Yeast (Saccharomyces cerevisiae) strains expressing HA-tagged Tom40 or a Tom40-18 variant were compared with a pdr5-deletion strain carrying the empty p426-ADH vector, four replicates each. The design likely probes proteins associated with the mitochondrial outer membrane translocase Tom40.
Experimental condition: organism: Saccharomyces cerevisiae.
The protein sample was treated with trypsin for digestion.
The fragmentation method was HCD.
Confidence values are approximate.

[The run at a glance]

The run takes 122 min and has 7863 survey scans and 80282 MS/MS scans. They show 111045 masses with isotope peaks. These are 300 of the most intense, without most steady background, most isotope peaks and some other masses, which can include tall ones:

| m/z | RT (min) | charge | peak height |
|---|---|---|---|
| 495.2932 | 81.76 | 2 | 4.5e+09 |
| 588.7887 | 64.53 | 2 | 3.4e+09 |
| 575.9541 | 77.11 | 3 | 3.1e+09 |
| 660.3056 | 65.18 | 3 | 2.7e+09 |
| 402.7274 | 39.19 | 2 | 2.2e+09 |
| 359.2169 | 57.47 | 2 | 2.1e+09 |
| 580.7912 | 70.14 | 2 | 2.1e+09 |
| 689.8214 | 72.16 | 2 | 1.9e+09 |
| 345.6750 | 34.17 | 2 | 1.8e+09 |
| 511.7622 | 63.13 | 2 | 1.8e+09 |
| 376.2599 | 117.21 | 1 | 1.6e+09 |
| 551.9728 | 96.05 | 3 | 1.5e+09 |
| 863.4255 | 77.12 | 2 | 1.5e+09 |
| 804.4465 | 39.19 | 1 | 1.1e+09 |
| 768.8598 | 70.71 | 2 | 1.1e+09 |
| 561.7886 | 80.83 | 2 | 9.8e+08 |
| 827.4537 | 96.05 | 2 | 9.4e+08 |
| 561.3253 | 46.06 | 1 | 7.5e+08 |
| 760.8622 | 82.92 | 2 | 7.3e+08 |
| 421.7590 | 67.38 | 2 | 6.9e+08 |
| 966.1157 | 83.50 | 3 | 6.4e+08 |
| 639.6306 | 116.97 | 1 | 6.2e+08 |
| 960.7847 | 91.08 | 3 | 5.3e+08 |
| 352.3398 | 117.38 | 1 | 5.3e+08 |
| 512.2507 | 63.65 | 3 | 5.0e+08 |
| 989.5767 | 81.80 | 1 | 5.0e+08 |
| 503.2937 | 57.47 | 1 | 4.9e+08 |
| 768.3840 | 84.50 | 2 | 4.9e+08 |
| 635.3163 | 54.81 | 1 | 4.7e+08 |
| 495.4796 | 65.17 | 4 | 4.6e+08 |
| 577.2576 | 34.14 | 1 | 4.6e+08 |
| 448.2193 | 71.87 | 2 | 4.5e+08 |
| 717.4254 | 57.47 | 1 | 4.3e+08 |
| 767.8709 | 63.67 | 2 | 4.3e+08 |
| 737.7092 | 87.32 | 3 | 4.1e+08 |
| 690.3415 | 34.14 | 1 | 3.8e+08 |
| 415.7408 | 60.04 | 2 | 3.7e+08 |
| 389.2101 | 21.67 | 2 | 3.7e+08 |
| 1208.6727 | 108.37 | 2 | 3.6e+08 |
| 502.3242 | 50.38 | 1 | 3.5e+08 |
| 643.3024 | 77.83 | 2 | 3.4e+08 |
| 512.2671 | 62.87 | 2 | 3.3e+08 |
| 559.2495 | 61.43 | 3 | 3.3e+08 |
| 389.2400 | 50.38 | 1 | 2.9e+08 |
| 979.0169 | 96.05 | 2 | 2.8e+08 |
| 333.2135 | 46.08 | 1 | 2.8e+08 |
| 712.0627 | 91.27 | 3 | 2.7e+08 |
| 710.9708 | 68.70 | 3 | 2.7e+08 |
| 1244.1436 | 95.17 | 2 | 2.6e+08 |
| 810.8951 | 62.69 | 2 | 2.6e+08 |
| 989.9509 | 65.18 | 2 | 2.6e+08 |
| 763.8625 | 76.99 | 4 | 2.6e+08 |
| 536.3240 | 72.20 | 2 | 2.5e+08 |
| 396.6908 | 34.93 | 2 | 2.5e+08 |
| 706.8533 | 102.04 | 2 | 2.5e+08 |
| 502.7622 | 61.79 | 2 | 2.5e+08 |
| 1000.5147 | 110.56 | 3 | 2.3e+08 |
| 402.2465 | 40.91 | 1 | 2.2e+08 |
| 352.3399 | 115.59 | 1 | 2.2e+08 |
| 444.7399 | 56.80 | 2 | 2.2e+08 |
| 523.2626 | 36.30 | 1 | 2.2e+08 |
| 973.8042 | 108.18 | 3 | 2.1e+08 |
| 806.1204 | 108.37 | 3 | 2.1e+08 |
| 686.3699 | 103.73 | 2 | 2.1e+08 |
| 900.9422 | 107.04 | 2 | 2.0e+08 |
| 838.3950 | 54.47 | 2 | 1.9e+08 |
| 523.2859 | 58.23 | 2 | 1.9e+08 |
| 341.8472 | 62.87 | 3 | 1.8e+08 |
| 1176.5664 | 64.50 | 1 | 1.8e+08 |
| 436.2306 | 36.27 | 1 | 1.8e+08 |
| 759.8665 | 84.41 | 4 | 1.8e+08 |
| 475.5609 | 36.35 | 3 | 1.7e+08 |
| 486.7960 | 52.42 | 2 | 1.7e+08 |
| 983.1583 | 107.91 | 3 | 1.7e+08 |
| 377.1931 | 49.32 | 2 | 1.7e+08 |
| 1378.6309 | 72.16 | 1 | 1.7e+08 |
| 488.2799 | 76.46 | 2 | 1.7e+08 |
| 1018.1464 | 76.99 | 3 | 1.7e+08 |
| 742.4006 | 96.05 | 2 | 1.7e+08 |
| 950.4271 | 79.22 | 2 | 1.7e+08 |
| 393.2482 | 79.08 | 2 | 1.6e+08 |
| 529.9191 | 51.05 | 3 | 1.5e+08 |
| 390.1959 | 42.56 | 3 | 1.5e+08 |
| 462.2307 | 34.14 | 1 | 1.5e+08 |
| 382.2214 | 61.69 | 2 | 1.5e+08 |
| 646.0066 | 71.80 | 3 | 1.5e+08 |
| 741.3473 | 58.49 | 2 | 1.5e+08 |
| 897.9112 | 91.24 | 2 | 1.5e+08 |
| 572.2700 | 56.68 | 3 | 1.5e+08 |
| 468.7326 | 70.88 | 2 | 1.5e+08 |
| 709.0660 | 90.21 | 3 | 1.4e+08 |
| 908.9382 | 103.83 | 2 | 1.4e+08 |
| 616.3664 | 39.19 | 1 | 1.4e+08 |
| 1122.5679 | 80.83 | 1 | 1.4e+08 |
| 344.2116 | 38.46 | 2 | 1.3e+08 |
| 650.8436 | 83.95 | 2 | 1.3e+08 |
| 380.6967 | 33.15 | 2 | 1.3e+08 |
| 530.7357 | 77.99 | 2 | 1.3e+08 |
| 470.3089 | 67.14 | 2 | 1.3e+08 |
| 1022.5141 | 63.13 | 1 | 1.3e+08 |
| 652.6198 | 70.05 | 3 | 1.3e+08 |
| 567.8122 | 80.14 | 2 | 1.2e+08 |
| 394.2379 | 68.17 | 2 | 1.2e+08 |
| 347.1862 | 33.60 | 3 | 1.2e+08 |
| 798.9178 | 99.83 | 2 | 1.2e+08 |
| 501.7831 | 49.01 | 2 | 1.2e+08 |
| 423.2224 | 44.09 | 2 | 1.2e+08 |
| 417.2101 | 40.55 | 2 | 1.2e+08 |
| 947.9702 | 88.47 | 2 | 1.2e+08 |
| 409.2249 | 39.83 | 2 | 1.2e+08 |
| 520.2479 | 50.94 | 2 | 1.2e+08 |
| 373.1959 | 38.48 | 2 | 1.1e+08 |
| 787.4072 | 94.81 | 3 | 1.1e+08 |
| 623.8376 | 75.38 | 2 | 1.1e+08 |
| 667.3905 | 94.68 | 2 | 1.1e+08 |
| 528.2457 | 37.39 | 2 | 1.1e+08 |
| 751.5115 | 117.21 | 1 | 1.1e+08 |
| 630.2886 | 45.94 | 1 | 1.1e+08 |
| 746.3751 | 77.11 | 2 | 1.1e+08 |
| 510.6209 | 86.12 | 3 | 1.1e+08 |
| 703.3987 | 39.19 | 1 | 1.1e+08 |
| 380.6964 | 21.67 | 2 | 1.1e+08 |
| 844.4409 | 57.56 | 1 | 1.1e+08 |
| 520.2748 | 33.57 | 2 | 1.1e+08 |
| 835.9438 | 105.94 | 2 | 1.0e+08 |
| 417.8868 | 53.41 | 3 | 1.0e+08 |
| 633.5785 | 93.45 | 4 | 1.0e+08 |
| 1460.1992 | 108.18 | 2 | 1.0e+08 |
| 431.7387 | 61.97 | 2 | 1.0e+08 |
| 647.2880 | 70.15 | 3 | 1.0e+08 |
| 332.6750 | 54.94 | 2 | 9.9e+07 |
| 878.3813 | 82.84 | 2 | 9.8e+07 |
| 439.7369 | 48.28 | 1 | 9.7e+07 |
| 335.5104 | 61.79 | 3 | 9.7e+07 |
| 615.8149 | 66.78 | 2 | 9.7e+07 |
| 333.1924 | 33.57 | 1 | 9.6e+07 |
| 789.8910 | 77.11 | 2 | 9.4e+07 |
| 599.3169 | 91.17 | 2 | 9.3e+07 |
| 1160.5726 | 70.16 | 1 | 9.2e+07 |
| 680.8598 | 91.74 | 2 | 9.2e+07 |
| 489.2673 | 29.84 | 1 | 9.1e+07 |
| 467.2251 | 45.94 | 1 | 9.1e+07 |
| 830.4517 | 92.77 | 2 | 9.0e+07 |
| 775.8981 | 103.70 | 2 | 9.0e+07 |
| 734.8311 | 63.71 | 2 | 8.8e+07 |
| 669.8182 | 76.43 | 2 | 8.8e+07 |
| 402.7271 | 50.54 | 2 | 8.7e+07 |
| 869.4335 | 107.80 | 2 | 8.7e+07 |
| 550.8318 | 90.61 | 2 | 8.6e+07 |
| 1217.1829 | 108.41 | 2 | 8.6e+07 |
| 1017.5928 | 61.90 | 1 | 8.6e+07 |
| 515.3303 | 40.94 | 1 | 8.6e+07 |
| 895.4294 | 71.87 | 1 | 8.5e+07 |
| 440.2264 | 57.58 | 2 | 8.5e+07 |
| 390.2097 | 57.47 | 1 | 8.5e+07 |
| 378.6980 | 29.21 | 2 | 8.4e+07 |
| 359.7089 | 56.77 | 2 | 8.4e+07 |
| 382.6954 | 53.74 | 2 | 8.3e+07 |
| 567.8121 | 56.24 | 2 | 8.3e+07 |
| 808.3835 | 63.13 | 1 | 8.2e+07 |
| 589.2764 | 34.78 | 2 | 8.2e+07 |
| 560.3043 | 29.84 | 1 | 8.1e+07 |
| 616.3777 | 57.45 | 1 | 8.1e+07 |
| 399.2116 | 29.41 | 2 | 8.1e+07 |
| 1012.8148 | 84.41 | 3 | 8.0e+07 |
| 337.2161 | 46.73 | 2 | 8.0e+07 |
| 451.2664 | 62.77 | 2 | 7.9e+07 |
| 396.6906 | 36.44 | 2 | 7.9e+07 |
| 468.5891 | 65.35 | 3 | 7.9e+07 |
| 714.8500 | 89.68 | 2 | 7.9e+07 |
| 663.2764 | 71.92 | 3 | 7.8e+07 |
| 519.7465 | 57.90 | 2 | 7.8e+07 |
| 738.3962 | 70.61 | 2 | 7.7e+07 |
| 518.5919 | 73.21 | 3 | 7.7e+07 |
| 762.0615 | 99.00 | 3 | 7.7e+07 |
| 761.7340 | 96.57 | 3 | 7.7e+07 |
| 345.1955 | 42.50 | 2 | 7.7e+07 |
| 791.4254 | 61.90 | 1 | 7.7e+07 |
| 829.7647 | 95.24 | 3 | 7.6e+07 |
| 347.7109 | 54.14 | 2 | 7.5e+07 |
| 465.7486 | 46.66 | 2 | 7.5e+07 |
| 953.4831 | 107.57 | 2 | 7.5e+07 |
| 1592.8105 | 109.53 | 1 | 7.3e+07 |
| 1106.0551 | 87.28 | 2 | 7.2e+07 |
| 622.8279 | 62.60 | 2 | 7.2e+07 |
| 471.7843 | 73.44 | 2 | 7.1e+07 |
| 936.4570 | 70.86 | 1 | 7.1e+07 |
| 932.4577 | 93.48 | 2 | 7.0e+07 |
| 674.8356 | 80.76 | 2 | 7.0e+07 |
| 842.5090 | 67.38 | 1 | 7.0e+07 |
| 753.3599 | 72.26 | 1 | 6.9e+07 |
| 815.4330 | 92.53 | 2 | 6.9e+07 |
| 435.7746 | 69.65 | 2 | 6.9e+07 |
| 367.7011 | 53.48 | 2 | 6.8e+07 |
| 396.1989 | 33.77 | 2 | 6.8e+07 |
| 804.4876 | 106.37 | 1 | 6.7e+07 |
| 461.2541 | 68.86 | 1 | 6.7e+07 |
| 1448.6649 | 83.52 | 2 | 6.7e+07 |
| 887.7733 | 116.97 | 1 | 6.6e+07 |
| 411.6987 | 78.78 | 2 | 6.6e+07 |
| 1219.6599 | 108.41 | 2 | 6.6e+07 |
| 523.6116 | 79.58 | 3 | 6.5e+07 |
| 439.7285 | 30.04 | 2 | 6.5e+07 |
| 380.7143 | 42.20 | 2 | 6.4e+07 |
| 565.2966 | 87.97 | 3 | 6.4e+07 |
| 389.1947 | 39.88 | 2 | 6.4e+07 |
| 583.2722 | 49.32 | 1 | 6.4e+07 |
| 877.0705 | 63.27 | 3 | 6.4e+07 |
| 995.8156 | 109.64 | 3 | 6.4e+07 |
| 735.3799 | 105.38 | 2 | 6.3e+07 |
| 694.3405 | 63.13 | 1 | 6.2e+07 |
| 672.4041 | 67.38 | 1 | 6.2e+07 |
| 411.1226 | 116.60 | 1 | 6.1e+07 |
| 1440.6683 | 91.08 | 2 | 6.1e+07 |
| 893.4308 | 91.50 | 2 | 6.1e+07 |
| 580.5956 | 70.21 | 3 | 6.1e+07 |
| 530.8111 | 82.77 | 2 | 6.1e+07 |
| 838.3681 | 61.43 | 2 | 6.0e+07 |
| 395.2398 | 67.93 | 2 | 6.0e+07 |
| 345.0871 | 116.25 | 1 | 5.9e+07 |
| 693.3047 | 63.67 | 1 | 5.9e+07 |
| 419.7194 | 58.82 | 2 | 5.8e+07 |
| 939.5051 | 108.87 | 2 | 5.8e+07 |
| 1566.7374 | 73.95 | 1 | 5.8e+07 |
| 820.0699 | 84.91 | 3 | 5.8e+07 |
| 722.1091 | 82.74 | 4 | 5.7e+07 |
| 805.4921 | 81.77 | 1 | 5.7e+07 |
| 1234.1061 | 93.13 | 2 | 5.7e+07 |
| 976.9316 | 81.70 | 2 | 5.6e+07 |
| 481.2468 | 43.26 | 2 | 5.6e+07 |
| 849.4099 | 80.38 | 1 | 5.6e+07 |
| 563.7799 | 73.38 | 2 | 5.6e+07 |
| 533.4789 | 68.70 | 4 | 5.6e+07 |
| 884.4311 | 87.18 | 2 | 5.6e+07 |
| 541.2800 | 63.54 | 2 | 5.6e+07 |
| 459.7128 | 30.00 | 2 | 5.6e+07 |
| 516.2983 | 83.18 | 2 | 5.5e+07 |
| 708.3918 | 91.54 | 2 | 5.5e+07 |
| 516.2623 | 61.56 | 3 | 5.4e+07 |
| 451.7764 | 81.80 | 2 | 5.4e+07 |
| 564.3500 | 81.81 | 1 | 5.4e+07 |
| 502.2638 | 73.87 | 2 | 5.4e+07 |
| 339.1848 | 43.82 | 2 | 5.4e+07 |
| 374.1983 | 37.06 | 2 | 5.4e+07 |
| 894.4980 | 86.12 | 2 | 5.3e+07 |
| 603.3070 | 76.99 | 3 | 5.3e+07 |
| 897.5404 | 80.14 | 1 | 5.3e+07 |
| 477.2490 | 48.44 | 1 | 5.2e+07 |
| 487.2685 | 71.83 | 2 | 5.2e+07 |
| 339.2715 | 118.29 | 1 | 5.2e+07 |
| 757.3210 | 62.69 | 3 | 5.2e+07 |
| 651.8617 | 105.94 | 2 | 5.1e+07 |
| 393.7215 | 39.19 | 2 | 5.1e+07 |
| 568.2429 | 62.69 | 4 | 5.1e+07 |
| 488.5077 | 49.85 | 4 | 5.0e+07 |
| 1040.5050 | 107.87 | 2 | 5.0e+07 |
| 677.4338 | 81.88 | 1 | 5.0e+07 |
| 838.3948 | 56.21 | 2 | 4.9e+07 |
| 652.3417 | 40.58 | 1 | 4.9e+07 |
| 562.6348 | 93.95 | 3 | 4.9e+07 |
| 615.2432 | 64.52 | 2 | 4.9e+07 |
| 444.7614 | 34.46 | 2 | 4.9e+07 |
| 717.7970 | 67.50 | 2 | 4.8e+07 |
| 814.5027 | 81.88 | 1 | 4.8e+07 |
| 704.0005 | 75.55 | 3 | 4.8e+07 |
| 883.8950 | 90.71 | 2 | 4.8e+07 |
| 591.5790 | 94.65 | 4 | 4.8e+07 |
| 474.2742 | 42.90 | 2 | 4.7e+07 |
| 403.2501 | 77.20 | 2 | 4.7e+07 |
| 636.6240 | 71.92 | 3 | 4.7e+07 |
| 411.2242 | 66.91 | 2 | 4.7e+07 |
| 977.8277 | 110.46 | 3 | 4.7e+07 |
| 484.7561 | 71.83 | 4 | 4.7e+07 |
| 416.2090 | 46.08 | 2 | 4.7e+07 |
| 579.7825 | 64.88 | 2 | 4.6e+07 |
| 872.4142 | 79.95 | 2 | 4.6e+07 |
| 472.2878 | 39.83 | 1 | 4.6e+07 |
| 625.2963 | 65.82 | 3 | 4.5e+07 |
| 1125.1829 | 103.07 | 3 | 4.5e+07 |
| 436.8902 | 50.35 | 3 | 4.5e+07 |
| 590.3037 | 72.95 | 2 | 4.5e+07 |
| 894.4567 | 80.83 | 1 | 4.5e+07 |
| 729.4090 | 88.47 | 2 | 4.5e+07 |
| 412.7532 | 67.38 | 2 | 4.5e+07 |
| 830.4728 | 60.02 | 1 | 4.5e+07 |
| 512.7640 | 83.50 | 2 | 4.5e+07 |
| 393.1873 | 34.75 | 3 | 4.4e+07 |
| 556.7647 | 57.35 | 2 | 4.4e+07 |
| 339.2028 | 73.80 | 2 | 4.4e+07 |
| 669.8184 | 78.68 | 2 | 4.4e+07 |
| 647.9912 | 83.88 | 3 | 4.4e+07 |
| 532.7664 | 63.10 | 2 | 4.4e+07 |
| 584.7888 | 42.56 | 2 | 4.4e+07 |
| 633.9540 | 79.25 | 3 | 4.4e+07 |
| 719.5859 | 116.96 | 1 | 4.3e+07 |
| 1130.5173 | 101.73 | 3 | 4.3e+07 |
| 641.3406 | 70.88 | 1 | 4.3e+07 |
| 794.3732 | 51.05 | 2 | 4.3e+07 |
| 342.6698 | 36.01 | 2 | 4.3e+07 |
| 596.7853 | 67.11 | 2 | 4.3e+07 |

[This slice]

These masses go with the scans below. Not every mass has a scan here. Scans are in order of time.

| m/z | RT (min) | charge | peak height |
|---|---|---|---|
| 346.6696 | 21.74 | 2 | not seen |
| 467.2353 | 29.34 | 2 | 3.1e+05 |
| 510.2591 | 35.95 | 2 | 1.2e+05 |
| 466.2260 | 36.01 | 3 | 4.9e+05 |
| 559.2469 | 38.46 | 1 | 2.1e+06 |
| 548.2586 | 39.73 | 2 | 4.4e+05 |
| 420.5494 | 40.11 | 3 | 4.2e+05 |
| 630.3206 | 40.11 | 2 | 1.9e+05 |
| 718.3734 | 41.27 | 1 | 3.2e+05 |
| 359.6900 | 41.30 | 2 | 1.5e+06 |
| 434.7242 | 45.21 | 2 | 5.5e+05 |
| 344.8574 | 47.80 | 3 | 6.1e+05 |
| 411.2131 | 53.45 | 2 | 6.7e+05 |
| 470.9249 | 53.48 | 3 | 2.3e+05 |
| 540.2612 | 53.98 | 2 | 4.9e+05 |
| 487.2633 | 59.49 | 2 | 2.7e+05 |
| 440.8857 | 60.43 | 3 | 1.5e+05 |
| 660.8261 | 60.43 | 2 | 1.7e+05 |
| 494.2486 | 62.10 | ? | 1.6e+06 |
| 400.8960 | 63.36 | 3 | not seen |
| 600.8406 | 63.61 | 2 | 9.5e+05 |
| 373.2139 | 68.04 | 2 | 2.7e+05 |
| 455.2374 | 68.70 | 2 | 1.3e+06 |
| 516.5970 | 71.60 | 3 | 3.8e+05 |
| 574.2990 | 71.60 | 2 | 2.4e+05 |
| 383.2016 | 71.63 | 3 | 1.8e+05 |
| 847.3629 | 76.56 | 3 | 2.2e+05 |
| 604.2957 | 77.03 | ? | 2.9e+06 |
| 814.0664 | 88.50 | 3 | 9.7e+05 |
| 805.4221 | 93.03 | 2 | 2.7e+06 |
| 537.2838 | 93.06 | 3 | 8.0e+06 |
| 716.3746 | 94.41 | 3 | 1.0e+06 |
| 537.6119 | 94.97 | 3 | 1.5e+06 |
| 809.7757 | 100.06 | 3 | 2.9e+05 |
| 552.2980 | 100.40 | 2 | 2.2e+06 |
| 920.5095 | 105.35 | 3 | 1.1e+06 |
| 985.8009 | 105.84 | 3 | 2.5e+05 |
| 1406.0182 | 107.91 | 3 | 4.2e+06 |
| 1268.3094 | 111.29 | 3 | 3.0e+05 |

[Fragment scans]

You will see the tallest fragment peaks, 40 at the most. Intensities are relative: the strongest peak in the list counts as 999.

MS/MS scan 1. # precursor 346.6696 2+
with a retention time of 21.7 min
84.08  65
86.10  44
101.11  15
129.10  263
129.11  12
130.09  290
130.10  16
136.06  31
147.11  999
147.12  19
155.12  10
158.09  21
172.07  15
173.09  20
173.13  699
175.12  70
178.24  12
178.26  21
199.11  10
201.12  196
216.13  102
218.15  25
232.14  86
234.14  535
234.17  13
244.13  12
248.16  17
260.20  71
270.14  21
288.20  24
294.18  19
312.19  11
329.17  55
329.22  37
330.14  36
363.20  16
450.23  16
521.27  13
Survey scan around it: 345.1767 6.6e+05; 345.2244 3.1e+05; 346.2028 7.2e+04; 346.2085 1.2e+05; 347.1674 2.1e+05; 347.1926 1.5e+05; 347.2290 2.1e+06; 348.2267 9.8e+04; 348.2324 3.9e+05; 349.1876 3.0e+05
Marked peaks:
mz,ion
175.12,y1
363.20,y3
450.23,y4
521.27,y5
172.07,b2
330.14,b4
158.09,y1-NH3
129.11,immonium R
Assignment: GNASTSR (90%)

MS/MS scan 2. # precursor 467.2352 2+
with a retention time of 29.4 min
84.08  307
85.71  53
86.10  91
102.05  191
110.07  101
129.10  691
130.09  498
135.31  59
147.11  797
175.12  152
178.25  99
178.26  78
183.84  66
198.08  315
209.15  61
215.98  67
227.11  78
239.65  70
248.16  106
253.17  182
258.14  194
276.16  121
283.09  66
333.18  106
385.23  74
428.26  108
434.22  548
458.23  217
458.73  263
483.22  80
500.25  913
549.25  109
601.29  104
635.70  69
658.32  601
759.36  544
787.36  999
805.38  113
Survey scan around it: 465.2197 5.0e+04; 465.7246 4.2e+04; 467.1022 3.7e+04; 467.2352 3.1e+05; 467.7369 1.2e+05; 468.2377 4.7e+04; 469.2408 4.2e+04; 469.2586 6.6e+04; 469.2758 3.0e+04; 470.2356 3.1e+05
Marked peaks:
mz,ion
147.11,y1
276.16,y2
333.18,y3
434.22,y4
549.25,y5
500.25,b4
601.29,b5
658.32,b6
787.36,b7
129.10,y1-H2O
130.09,y1-NH3
258.14,y2-H2O
253.17,b2-NH3
483.22,b4-NH3
759.36,a7
458.23,prec-H2O²⁺
458.73,prec-NH3²⁺
84.08,immonium K-NH3
86.10,immonium L/I
102.05,immonium E
Assignment: IRDDTGEK (99%)

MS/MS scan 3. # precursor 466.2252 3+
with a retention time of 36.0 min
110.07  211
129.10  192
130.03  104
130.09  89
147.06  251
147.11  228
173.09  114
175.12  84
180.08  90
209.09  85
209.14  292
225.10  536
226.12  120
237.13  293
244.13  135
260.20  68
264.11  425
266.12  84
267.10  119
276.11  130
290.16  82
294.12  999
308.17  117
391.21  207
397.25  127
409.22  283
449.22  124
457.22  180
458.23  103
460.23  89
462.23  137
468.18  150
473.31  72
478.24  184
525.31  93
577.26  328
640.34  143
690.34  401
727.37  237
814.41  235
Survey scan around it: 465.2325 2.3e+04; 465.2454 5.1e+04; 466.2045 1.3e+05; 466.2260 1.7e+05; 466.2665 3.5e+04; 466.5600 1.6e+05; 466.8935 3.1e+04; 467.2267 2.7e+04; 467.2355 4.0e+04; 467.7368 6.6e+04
Marked peaks:
mz,ion
147.11,y1
260.20,y2
397.25,y3
525.31,y4
640.34,y5
727.37,y6
814.41,y7
237.13,b2
308.17,b3
409.22,b4
129.10,y1-H2O
130.09,y1-NH3
290.16,b3-H2O
391.21,b4-H2O
209.14,a2
468.18,internal SDQH
110.07,immonium H
Assignment: HVATC[+71.0371]SSDQHIK (90%)

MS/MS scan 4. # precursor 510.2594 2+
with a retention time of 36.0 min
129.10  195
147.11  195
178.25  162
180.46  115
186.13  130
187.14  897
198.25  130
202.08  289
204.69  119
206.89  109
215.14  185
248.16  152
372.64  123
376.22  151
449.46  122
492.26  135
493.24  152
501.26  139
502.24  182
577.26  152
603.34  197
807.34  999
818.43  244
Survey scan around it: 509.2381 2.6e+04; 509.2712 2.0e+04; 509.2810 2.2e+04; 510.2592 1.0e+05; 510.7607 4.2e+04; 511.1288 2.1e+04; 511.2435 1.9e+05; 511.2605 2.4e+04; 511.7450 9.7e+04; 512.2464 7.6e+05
Marked peaks:
mz,ion
147.11,y1
248.16,y2
376.22,y3
603.34,y5
818.43,y7
202.08,b2
129.10,y1-H2O
Assignment: SNTNNLQTK (99%)

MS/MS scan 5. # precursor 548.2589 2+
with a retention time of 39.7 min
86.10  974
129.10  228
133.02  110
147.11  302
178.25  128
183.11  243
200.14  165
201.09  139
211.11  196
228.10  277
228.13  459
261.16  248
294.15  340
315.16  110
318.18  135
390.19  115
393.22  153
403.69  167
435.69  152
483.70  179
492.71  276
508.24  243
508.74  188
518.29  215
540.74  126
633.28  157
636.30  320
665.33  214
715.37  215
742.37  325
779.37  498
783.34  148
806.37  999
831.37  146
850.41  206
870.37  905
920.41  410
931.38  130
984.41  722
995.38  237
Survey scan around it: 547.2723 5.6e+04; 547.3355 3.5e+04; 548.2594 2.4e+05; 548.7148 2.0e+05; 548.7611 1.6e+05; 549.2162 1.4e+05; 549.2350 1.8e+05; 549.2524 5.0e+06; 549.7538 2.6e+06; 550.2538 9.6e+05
Marked peaks:
mz,ion
147.11,y1
261.16,y3
318.18,y4
518.29,y6
665.33,y7
779.37,y8
390.19,y8²⁺
850.41,y9
129.10,y1-H2O
715.37,y8-CH4SO
228.10,b3-H2O
86.10,immonium L/I
Assignment: GSTANM(ox)SLGGGK (99%)
Probably co-isolated: INSM(ox)QDVM(ox)K (2+), giving b2 228.13, y2 294.15, b3 315.16, y3 393.22, y4 508.24, y5 636.30, y6 783.34, y7 870.37, y8 984.41

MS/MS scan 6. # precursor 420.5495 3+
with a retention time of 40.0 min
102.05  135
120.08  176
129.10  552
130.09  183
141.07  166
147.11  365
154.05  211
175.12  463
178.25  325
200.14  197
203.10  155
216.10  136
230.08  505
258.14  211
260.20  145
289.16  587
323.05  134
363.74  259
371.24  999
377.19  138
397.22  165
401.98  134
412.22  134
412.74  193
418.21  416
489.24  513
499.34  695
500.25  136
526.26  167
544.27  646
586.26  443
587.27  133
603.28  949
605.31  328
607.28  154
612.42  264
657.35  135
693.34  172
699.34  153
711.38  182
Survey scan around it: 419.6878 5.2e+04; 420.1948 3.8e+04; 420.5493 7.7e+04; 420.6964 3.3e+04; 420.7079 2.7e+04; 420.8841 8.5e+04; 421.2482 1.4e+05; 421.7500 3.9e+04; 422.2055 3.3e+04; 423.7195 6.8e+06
Marked peaks:
mz,ion
175.12,y1
289.16,y2
418.21,y3
489.24,y4
603.28,y5
200.14,b2
544.27,b5
657.35,b6
586.26,y5-NH3
699.34,y6-NH3
397.22,b4-H2O
526.26,b5-H2O
102.05,immonium E
Assignment: KANTEINAENR (99%)

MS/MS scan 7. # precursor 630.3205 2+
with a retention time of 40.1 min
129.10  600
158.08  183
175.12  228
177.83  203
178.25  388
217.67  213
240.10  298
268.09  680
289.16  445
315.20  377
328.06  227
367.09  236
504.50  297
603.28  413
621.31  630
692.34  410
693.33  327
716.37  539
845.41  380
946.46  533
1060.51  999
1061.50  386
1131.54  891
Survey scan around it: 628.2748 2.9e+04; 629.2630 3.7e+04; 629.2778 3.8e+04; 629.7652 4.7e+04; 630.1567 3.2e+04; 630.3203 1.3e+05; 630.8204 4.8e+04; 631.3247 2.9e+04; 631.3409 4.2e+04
The same neutral mass as scan 6, in a different charge state and at about the same time. Shared peaks include that scan's y1, y2 and y5.
Marked peaks:
mz,ion
175.12,y1
289.16,y2
603.28,y5
716.37,y6
845.41,y7
946.46,y8
1060.51,y9
1131.54,y10
621.31,prec-H2O²⁺
Assignment: KANTEINAENR (99%)

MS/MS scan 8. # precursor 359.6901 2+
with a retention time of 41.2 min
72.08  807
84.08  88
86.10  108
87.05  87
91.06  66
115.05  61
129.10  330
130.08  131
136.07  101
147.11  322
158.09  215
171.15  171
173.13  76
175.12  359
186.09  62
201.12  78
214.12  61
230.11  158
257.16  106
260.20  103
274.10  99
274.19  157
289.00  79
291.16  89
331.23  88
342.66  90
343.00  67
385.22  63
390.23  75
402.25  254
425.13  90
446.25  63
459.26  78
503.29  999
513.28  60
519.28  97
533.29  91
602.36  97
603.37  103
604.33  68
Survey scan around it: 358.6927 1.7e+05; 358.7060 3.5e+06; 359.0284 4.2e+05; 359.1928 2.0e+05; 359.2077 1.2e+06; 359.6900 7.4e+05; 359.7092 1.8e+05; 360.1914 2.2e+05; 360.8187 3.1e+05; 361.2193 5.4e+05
Marked peaks:
mz,ion
147.11,y1
260.20,y2
331.23,y3
446.25,y4
533.29,y5
604.33,y6
186.09,b2
129.10,y1-H2O
130.08,y1-NH3
87.05,a1
158.09,a2
274.10,internal ASD
84.08,immonium K-NH3
86.10,immonium L/I
Assignment: NASDALK (99%)

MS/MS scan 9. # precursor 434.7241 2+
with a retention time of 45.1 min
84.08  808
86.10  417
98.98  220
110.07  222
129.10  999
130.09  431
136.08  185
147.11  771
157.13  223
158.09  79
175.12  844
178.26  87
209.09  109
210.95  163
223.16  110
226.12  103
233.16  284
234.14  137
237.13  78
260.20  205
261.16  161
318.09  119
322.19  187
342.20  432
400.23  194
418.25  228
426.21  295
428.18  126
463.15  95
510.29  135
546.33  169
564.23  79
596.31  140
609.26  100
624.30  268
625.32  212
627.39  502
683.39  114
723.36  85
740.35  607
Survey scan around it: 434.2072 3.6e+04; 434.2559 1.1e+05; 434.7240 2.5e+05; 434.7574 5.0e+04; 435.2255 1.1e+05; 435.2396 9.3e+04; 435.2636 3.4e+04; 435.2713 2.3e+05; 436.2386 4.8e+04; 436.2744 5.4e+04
Marked peaks:
mz,ion
147.11,y1
260.20,y2
510.29,y4
625.32,y5
740.35,y6
609.26,b5
129.10,y1-H2O
130.09,y1-NH3
226.12,b2-H2O
428.18,b4-H2O
426.21,prec-NH3²⁺
318.09,internal DDS
84.08,immonium K-NH3
86.10,immonium L/I
136.08,immonium Y
Assignment: KDDSYLK (99%)

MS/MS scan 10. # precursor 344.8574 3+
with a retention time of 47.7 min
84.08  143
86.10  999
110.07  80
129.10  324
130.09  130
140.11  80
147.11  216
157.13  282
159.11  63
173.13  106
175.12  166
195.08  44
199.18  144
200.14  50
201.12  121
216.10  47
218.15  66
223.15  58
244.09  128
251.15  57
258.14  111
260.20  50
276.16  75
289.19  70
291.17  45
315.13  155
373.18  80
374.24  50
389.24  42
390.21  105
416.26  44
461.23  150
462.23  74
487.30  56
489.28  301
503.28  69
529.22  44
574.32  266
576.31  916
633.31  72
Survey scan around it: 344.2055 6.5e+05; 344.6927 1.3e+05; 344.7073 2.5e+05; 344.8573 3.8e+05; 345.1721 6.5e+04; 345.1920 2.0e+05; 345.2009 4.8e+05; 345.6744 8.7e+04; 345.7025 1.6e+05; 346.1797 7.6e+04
Marked peaks:
mz,ion
147.11,y1
276.16,y2
389.24,y3
129.10,y1-H2O
130.09,y1-NH3
258.14,y2-H2O
84.08,immonium K-NH3
86.10,immonium L/I
Assignment: KDLEASLEK (65%)

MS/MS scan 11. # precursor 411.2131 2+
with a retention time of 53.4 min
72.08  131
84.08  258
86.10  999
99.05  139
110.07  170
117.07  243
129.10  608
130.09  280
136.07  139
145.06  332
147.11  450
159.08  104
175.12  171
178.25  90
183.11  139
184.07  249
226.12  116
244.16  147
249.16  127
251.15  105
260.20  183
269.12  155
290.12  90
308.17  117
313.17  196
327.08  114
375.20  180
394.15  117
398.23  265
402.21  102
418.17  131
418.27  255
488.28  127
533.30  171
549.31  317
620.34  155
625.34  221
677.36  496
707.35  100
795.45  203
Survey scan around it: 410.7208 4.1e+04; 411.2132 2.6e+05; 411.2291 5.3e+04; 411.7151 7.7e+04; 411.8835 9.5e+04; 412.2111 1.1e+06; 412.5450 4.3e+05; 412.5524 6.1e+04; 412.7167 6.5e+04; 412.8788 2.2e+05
Marked peaks:
mz,ion
147.11,y1
260.20,y2
418.27,y4
549.31,y5
620.34,y6
677.36,y7
145.06,b2
129.10,y1-H2O
130.09,y1-NH3
184.07,b3-H2O
117.07,a2
402.21,prec-H2O²⁺
159.08,internal SA
290.12,internal AMS
84.08,immonium K-NH3
86.10,immonium L/I
Assignment: GSGAMSAIK (99%)

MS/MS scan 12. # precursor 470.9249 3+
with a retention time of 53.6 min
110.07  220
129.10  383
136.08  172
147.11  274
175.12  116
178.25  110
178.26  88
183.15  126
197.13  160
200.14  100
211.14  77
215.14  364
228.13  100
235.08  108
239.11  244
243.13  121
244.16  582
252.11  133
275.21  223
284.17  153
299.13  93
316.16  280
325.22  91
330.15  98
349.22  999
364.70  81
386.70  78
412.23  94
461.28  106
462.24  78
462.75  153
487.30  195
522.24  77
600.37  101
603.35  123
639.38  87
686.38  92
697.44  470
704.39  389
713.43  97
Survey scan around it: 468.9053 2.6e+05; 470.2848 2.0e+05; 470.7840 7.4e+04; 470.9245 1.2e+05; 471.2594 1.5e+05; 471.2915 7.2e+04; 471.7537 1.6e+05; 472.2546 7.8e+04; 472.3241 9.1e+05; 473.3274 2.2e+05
Marked peaks:
mz,ion
147.11,y1
284.17,y2
639.38,y5
252.11,b2
522.24,b5
330.15,b6²⁺
386.70,b7²⁺
129.10,y1-H2O
235.08,b2-NH3
110.07,immonium H
Assignment: NHVNGHLLLEHK (99%)

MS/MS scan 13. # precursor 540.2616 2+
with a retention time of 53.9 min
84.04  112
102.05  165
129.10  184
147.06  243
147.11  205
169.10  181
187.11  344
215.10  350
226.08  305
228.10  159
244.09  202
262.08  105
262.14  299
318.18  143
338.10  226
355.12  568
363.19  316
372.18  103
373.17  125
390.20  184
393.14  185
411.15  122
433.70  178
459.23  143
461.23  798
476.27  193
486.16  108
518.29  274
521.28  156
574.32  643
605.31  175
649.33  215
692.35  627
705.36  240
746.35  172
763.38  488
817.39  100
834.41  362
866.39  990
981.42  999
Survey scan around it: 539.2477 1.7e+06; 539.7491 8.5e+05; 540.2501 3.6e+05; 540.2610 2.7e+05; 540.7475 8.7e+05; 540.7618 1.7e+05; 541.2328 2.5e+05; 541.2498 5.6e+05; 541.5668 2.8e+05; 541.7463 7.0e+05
Against scan 5, the neutral mass is about 15.99 Da lighter. Shared peaks include scan 5's y1, y4 and y6. Moved by the same mass: scan 5's y7 to 649.33, y8 to 763.38, y9 to 834.41.
Marked peaks:
mz,ion
147.11,y1
318.18,y4
518.29,y6
649.33,y7
763.38,y8
834.41,y9
129.10,y1-H2O
187.11,y2-NH3
746.35,y8-NH3
817.39,y9-NH3
459.23,y10-H2O²⁺
228.10,b3-H2O
Assignment: GSTANMSLGGGK (99%)
Probably co-isolated: ENEMLAQDK (2+), giving b2 244.09, y2 262.14, y3 390.20, y4 461.23, y5 574.32, y6 705.36

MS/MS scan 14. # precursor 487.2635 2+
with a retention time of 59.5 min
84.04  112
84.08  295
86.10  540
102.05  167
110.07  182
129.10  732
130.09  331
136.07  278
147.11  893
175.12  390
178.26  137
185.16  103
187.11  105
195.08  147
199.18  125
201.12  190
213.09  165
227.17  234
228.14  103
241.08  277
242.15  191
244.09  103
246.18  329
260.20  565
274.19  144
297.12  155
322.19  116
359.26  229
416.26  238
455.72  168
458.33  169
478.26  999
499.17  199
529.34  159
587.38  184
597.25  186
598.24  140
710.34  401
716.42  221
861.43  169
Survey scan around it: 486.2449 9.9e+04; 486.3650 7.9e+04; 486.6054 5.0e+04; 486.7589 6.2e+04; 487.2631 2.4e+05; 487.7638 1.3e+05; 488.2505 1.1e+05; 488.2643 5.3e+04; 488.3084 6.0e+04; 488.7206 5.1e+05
Marked peaks:
mz,ion
147.11,y1
246.18,y2
359.26,y3
458.33,y4
587.38,y5
716.42,y6
129.10,y1-H2O
130.09,y1-NH3
241.08,b2-NH3
499.17,b4-NH3
597.25,b5-H2O
710.34,b6-H2O
478.26,prec-H2O²⁺
84.04,immonium E-H2O
84.08,immonium K-NH3
86.10,immonium L/I
102.05,immonium E
Assignment: QEEEVLVK (98%)

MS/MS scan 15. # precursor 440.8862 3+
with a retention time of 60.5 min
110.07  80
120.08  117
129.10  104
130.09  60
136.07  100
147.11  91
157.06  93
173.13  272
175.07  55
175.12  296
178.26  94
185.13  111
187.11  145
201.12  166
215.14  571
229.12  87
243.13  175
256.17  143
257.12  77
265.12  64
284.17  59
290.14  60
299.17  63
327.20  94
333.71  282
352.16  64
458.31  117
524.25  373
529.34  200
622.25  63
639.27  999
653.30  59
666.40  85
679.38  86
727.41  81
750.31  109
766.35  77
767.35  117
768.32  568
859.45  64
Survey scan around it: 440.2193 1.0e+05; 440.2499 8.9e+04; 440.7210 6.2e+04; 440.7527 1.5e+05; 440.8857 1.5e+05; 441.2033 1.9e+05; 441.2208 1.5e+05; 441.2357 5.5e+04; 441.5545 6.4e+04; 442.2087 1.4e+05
Marked peaks:
mz,ion
147.11,y1
284.17,y2
727.41,y7
768.32,b7
129.10,y1-H2O
130.09,y1-NH3
750.31,b7-H2O
175.07,a2
110.07,immonium H
136.07,immonium Y
Assignment: SDVEYSSGVLHK (90%)

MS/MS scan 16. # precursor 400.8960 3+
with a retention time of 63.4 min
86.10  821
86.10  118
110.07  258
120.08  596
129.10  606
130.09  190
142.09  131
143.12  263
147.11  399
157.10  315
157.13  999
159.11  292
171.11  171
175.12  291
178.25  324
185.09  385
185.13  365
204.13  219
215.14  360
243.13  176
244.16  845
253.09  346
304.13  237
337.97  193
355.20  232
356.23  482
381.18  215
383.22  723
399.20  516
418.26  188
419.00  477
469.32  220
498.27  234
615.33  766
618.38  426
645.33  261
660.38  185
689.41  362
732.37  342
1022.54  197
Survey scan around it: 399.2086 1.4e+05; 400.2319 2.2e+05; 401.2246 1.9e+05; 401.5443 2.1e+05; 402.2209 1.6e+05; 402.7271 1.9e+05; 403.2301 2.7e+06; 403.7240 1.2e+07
Marked peaks:
mz,ion
147.11,y1
399.20,y3
498.27,y4
645.33,y5
732.37,y6
356.23,b4
469.32,b5
129.10,y1-H2O
130.09,y1-NH3
381.18,y3-H2O
86.10,immonium L/I
110.07,immonium H
120.08,immonium F
Assignment: KGVAISFVHDK (99%)

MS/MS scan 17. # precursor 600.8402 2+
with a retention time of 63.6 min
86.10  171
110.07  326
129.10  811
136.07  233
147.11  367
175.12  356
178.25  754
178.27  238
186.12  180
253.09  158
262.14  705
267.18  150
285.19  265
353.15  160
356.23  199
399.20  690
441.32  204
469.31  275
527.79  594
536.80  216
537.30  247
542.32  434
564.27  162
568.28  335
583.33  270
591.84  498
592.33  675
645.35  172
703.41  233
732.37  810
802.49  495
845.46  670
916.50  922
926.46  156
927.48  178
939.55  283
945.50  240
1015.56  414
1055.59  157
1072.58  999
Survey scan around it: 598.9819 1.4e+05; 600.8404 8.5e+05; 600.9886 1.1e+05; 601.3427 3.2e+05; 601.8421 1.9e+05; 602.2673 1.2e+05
The same neutral mass as scan 16, at another charge and at about the same time. Shared peaks include scan 16's b4, b5, y1, y3, y5 and y6.
Marked peaks:
mz,ion
147.11,y1
262.14,y2
399.20,y3
645.35,y5
732.37,y6
845.46,y7
916.50,y8
1015.56,y9
1072.58,y10
536.80,y10²⁺
186.12,b2
285.19,b3
356.23,b4
469.31,b5
703.41,b7
802.49,b8
939.55,b9
527.79,b10²⁺
129.10,y1-H2O
267.18,b3-H2O
441.32,a5
591.84,prec-H2O²⁺
592.33,prec-NH3²⁺
86.10,immonium L/I
110.07,immonium H
537.30,y10²⁺ 13C
Assignment: KGVAISFVHDK (99%)

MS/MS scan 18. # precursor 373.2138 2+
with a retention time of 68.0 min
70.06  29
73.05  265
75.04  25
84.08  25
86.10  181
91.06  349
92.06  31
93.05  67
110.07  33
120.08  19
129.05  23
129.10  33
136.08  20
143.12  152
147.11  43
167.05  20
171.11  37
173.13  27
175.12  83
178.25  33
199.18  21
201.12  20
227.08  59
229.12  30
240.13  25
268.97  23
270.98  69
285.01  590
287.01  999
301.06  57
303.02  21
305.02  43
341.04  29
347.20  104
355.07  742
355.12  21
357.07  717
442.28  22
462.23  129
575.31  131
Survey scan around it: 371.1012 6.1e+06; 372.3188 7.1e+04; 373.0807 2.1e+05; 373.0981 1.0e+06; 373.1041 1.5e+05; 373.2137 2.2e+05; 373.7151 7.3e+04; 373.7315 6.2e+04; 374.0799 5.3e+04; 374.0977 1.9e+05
Marked peaks:
mz,ion
175.12,y1
347.20,y3
462.23,y4
575.31,y5
171.11,b2
143.12,a2
86.10,immonium L/I
Assignment: GLLDATR (35%) or GILDATR (15%)

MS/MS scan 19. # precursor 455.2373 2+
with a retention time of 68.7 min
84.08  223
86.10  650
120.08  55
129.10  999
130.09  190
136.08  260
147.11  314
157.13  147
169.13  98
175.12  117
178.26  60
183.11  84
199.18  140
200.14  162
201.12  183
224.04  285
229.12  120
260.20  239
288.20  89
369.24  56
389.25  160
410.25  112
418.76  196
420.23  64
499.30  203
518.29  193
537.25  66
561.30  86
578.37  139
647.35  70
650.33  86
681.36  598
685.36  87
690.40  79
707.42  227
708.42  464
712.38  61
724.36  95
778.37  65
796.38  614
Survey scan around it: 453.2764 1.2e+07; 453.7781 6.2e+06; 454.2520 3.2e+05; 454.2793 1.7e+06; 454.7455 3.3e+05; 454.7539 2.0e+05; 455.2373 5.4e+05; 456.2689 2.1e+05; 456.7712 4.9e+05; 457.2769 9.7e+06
Marked peaks:
mz,ion
175.12,y1
389.25,y3
518.29,y4
681.36,y5
796.38,y6
229.12,b2
778.37,y6-H2O
201.12,a2
86.10,immonium L/I
136.08,immonium Y
Assignment: IDYELTR (98%)

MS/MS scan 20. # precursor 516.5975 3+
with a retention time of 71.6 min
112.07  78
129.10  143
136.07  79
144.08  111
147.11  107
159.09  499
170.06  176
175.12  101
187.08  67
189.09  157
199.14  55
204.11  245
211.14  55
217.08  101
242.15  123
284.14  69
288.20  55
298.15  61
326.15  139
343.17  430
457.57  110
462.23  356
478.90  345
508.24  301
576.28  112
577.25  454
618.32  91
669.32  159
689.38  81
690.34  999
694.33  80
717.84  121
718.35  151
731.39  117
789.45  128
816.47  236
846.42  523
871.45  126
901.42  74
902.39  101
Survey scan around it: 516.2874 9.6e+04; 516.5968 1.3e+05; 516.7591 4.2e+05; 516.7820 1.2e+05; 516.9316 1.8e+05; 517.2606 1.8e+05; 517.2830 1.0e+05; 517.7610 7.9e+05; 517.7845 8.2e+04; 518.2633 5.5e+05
Marked peaks:
mz,ion
147.11,y1
576.28,y9²⁺
669.32,y10²⁺
717.84,y11²⁺
478.90,y11³⁺
211.14,b2
129.10,y1-H2O
159.09,immonium W
Assignment: LPWTEEEM(ox)IQKK (90%)

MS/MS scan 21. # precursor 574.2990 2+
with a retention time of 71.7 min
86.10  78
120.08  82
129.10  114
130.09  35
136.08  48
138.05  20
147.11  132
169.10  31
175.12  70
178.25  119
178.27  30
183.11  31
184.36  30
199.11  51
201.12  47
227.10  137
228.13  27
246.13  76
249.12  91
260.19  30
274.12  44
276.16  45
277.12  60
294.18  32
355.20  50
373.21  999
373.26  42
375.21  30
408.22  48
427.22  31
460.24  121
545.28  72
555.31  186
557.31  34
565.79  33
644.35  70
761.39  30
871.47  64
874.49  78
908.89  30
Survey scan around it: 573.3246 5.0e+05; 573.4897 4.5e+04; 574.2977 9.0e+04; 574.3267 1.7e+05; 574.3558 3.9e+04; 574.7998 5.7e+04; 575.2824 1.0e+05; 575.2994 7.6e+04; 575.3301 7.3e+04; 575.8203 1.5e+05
Marked peaks:
mz,ion
147.11,y1
294.18,y2
408.22,y3
545.28,y4
644.35,y5
871.47,y7
277.12,b2
129.10,y1-H2O
130.09,y1-NH3
249.12,a2
565.79,prec-NH3²⁺
86.10,immonium L/I
120.08,immonium F
Assignment: FENIVHNFK (99%)

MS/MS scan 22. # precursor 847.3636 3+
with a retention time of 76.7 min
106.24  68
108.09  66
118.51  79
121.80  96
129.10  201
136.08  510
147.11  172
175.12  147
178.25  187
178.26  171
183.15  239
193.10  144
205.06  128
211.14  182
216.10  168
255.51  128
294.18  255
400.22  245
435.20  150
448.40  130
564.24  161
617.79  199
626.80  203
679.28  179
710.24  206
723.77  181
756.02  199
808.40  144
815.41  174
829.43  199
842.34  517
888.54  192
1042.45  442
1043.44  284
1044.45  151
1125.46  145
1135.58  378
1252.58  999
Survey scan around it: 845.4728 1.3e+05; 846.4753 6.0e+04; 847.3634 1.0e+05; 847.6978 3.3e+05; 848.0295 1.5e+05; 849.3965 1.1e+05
Marked peaks:
mz,ion
147.11,y1
435.20,y3
564.24,y4
679.28,y5
842.34,y6
1042.45,y8
1252.58,y10
626.80,y10²⁺
216.10,b2
129.10,y1-H2O
617.79,y10-H2O²⁺
183.15,internal PL-CO
205.06,internal M[+15.9949]G
211.14,internal PL
136.08,immonium Y
Assignment: TNQQM[+15.9949]NTSM[+15.9949]GYPLTVYDEC[+71.0371]NK (90%)

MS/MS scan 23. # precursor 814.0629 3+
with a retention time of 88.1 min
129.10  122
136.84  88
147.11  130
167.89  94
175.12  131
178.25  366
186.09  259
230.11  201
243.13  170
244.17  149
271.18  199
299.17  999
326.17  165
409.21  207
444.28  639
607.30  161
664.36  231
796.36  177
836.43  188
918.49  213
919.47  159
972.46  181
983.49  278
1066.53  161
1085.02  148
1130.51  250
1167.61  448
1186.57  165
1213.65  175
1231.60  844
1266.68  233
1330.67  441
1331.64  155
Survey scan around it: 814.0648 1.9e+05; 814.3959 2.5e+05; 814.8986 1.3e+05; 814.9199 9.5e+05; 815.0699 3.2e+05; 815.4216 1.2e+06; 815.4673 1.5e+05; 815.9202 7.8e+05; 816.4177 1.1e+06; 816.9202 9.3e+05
Marked peaks: no ion series assigned
Assignment: no confident match

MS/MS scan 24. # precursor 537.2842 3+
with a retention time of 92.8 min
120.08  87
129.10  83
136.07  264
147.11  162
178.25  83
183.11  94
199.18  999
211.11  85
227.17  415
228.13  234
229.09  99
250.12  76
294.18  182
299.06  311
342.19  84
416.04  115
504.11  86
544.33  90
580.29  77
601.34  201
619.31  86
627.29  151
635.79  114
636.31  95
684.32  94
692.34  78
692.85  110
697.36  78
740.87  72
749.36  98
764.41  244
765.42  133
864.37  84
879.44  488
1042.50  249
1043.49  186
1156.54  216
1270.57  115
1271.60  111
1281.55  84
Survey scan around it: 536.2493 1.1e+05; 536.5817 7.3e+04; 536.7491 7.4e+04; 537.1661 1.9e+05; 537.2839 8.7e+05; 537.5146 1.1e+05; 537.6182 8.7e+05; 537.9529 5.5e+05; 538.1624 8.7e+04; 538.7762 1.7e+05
Marked peaks:
mz,ion
147.11,y1
294.18,y2
544.33,y4
601.34,y5
764.41,y6
879.44,y7
1042.50,y8
1156.54,y9
1270.57,y10
635.79,y10²⁺
692.34,y11²⁺
227.17,b2
129.10,y1-H2O
627.29,y10-NH3²⁺
199.18,a2
228.13,internal LN
229.09,internal NN
120.08,immonium F
136.07,immonium Y
Assignment: ILLNNYDYGHLFK (99%)

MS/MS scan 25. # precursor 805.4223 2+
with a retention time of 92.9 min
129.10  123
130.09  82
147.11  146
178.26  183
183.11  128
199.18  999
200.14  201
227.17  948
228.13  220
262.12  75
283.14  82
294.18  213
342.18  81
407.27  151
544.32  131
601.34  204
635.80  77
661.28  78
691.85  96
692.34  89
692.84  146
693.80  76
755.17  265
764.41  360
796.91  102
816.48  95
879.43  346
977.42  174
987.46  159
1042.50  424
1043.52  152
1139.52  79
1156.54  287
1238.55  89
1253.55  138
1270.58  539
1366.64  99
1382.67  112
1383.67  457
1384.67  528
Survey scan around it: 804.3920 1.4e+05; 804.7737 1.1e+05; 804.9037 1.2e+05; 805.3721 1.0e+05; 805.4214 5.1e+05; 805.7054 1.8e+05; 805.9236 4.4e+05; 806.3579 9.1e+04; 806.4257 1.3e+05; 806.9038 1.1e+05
Same neutral mass as scan 24, in a different charge state and at about the same time. The peaks in common include that scan's y5, y6, y7, y8, y9, y10, y10²⁺ and y11²⁺.
Marked peaks:
mz,ion
147.11,y1
294.18,y2
407.27,y3
544.32,y4
601.34,y5
764.41,y6
879.43,y7
1042.50,y8
1156.54,y9
1270.58,y10
635.80,y10²⁺
1383.67,y11
692.34,y11²⁺
227.17,b2
129.10,y1-H2O
130.09,y1-NH3
1139.52,y9-NH3
1253.55,y10-NH3
1366.64,y11-NH3
199.18,a2
796.91,prec-NH3²⁺
200.14,internal LN-CO
228.13,internal LN
342.18,internal LNN
692.84,y11²⁺ 13C
1384.67,y11 13C
Assignment: ILLNNYDYGHLFK (99%)

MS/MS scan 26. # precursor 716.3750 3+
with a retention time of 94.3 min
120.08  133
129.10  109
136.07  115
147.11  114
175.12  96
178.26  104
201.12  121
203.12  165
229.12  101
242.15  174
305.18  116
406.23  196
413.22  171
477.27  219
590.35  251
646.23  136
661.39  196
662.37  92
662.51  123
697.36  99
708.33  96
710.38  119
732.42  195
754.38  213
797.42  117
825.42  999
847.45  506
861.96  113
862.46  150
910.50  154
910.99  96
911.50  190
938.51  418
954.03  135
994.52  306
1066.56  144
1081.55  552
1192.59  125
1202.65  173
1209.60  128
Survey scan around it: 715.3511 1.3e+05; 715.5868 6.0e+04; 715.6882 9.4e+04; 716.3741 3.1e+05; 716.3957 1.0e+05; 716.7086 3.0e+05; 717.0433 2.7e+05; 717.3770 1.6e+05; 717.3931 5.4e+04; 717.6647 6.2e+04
Marked peaks:
mz,ion
147.11,y1
305.18,y3
406.23,y4
477.27,y5
590.35,y6
661.39,y7
732.42,y8
847.45,y9
994.52,y10
1081.55,y11
1209.60,y12
697.36,b6
754.38,b7
825.42,b8
413.22,b8²⁺
938.51,b9
1066.56,b10
129.10,y1-H2O
1192.59,y12-NH3
910.50,a9
201.12,internal SI
242.15,internal LQ
120.08,immonium F
Assignment: NERPSIGALQSFDAALATGTK (99%)

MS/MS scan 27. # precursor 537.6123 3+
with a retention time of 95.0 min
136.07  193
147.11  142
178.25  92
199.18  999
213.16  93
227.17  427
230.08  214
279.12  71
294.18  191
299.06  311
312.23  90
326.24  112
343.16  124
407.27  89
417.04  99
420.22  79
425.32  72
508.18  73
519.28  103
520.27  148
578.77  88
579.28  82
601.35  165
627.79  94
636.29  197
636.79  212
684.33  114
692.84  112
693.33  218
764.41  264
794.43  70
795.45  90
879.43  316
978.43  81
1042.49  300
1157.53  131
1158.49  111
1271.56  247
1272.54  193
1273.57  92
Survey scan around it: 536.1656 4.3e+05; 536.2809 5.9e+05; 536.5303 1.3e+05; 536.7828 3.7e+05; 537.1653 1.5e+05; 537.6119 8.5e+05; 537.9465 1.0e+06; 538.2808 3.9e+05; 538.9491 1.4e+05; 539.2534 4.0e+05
Compared with scan 24, the neutral mass is about 0.98 Da heavier. The peaks in common include scan 24's b2, y1, y2, y5, y6, y7 and y8. Moved by the same mass, divided by the ion's charge: scan 24's y10 to 1271.56, y10²⁺ to 636.29.
Marked peaks:
mz,ion
147.11,y1
294.18,y2
601.35,y5
764.41,y6
879.43,y7
1042.49,y8
578.77,y9²⁺
1271.56,y10
636.29,y10²⁺
227.17,b2
199.18,a2
230.08,internal N(deam)N
136.07,immonium Y
636.79,y10²⁺ 13C
Assignment: ILLN(deam)NYDYGHLFK (55%) or ILLNN(deam)YDYGHLFK (40%)

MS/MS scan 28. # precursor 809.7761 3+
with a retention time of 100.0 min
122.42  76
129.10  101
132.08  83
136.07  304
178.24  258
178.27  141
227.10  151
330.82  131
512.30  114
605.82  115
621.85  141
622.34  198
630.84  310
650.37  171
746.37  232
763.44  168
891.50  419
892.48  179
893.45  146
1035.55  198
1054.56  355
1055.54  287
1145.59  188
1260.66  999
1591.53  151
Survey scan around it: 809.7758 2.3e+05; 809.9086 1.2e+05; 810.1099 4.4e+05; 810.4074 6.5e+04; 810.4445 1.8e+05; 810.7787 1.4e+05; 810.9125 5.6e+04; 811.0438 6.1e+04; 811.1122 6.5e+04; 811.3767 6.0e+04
Marked peaks:
mz,ion
1260.66,y12
630.84,y12²⁺
650.37,b6
763.44,b7
891.50,b8
1054.56,b9
129.10,y1-H2O
1145.59,y11-H2O
622.34,y12-NH3²⁺
227.10,internal PE
136.07,immonium Y
Assignment: LSHQAILQYIPESGLSTLEISK (60%)

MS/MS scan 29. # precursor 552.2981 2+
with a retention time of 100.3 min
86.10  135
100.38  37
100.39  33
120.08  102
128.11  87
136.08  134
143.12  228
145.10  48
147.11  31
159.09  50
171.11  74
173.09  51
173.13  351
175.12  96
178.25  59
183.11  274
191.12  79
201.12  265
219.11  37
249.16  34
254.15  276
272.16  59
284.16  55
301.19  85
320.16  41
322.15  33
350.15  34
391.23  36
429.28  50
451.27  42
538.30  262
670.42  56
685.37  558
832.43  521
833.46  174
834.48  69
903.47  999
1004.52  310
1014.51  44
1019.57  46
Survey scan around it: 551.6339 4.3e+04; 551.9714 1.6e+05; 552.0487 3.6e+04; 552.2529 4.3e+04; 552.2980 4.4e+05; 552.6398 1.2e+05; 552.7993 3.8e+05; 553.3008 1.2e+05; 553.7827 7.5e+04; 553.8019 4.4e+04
Marked peaks:
mz,ion
175.12,y1
451.27,y3
538.30,y4
685.37,y5
832.43,y6
903.47,y7
1004.52,y8
201.12,b2
272.16,b3
183.11,b2-H2O
254.15,b3-H2O
173.13,a2
145.10,internal TA-CO
173.09,internal TA
191.12,internal AF-CO
219.11,internal AF
320.16,internal TAF
86.10,immonium L/I
120.08,immonium F
136.08,immonium Y
Assignment: VTAFFSYLR (99%)

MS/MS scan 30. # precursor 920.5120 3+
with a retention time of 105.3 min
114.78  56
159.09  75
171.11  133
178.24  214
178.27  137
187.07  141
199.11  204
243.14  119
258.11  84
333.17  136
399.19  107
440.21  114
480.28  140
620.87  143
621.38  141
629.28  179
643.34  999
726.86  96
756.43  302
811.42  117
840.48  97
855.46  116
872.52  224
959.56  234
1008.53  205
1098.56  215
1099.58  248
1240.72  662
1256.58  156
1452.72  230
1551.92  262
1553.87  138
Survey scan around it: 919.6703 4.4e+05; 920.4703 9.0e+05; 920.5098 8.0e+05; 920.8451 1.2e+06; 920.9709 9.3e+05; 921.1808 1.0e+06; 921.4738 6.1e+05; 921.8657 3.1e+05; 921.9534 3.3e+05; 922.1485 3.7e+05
Marked peaks:
mz,ion
872.52,y8
959.56,y9
480.28,y9²⁺
1240.72,y12
620.87,y12²⁺
1551.92,y15
399.19,b4
Assignment: (ac)-SAPTPLAEASQIPTIPALSPLTAKQSK (60%)

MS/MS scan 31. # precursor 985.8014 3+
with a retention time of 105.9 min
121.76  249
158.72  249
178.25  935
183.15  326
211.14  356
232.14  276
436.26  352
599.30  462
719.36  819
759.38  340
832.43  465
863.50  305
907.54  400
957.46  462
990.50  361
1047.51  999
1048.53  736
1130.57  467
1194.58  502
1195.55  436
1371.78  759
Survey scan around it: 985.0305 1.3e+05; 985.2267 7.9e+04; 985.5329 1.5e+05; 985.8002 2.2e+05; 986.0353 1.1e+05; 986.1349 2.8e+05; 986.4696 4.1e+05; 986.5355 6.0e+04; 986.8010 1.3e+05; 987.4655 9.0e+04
Marked peaks:
mz,ion
232.14,y2
719.36,y6
832.43,y7
990.50,y9
1047.51,y10
1194.58,y11
599.30,b5
Assignment: ELLNEYGFDGDNAPIIM[+15.9949]GSALC[+71.0371]ALEGR (90%)

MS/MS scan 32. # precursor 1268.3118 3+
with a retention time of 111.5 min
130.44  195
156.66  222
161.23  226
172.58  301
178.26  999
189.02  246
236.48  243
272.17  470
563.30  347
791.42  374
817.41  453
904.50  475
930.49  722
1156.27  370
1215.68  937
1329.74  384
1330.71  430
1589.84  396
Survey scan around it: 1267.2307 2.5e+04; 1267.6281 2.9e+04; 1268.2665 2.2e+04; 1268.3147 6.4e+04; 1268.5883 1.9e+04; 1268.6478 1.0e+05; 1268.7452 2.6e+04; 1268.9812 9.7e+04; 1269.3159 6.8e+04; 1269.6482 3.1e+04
Marked peaks:
mz,ion
563.30,y5
791.42,y7
904.50,y8
1215.68,y11
1329.74,y12
817.41,b7
930.49,b8
Assignment: LLSDLM(ox)QLPNMAWDTIVEQSTANPTLLLDSETVK (60%)

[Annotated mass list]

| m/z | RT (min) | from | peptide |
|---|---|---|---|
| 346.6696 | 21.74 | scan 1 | GNASTSR |
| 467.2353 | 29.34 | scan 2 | IRDDTGEK |
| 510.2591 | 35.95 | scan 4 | SNTNNLQTK |
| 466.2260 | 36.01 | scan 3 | HVATC[+71.0371]SSDQHIK |
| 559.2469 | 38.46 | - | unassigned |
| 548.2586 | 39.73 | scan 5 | GSTANM(ox)SLGGGK |
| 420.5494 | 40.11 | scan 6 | KANTEINAENR |
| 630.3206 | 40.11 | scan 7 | KANTEINAENR |
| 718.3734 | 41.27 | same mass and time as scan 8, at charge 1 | NASDALK |
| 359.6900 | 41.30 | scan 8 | NASDALK |
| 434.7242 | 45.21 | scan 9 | KDDSYLK |
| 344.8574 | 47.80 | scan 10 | KDLEASLEK (uncertain) |
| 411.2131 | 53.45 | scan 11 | GSGAMSAIK |
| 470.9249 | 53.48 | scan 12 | NHVNGHLLLEHK |
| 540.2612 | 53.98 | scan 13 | GSTANMSLGGGK |
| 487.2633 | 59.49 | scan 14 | QEEEVLVK |
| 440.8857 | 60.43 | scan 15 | SDVEYSSGVLHK |
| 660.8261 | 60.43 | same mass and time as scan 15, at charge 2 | SDVEYSSGVLHK |
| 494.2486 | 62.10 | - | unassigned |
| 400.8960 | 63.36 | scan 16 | KGVAISFVHDK |
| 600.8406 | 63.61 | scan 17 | KGVAISFVHDK |
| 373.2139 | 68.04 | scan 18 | GLLDATR (only a guess) |
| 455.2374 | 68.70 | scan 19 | IDYELTR |
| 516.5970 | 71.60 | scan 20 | LPWTEEEM(ox)IQKK |
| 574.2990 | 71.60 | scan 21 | FENIVHNFK |
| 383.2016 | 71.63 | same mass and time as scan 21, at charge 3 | FENIVHNFK |
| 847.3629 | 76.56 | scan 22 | TNQQM[+15.9949]NTSM[+15.9949]GYPLTVYDEC[+71.0371]NK |
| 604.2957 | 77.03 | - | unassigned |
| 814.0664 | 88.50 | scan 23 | unassigned |
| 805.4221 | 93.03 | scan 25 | ILLNNYDYGHLFK |
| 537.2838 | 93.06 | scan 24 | ILLNNYDYGHLFK |
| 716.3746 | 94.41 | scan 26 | NERPSIGALQSFDAALATGTK |
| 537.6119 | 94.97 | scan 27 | ILLN(deam)NYDYGHLFK (site uncertain) |
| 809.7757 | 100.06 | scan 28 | LSHQAILQYIPESGLSTLEISK (uncertain) |
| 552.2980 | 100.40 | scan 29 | VTAFFSYLR |
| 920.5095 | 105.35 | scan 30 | (ac)-SAPTPLAEASQIPTIPALSPLTAKQSK (uncertain) |
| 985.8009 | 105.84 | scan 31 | ELLNEYGFDGDNAPIIM[+15.9949]GSALC[+71.0371]ALEGR |
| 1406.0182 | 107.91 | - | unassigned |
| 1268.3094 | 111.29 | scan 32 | LLSDLM(ox)QLPNMAWDTIVEQSTANPTLLLDSETVK (uncertain) |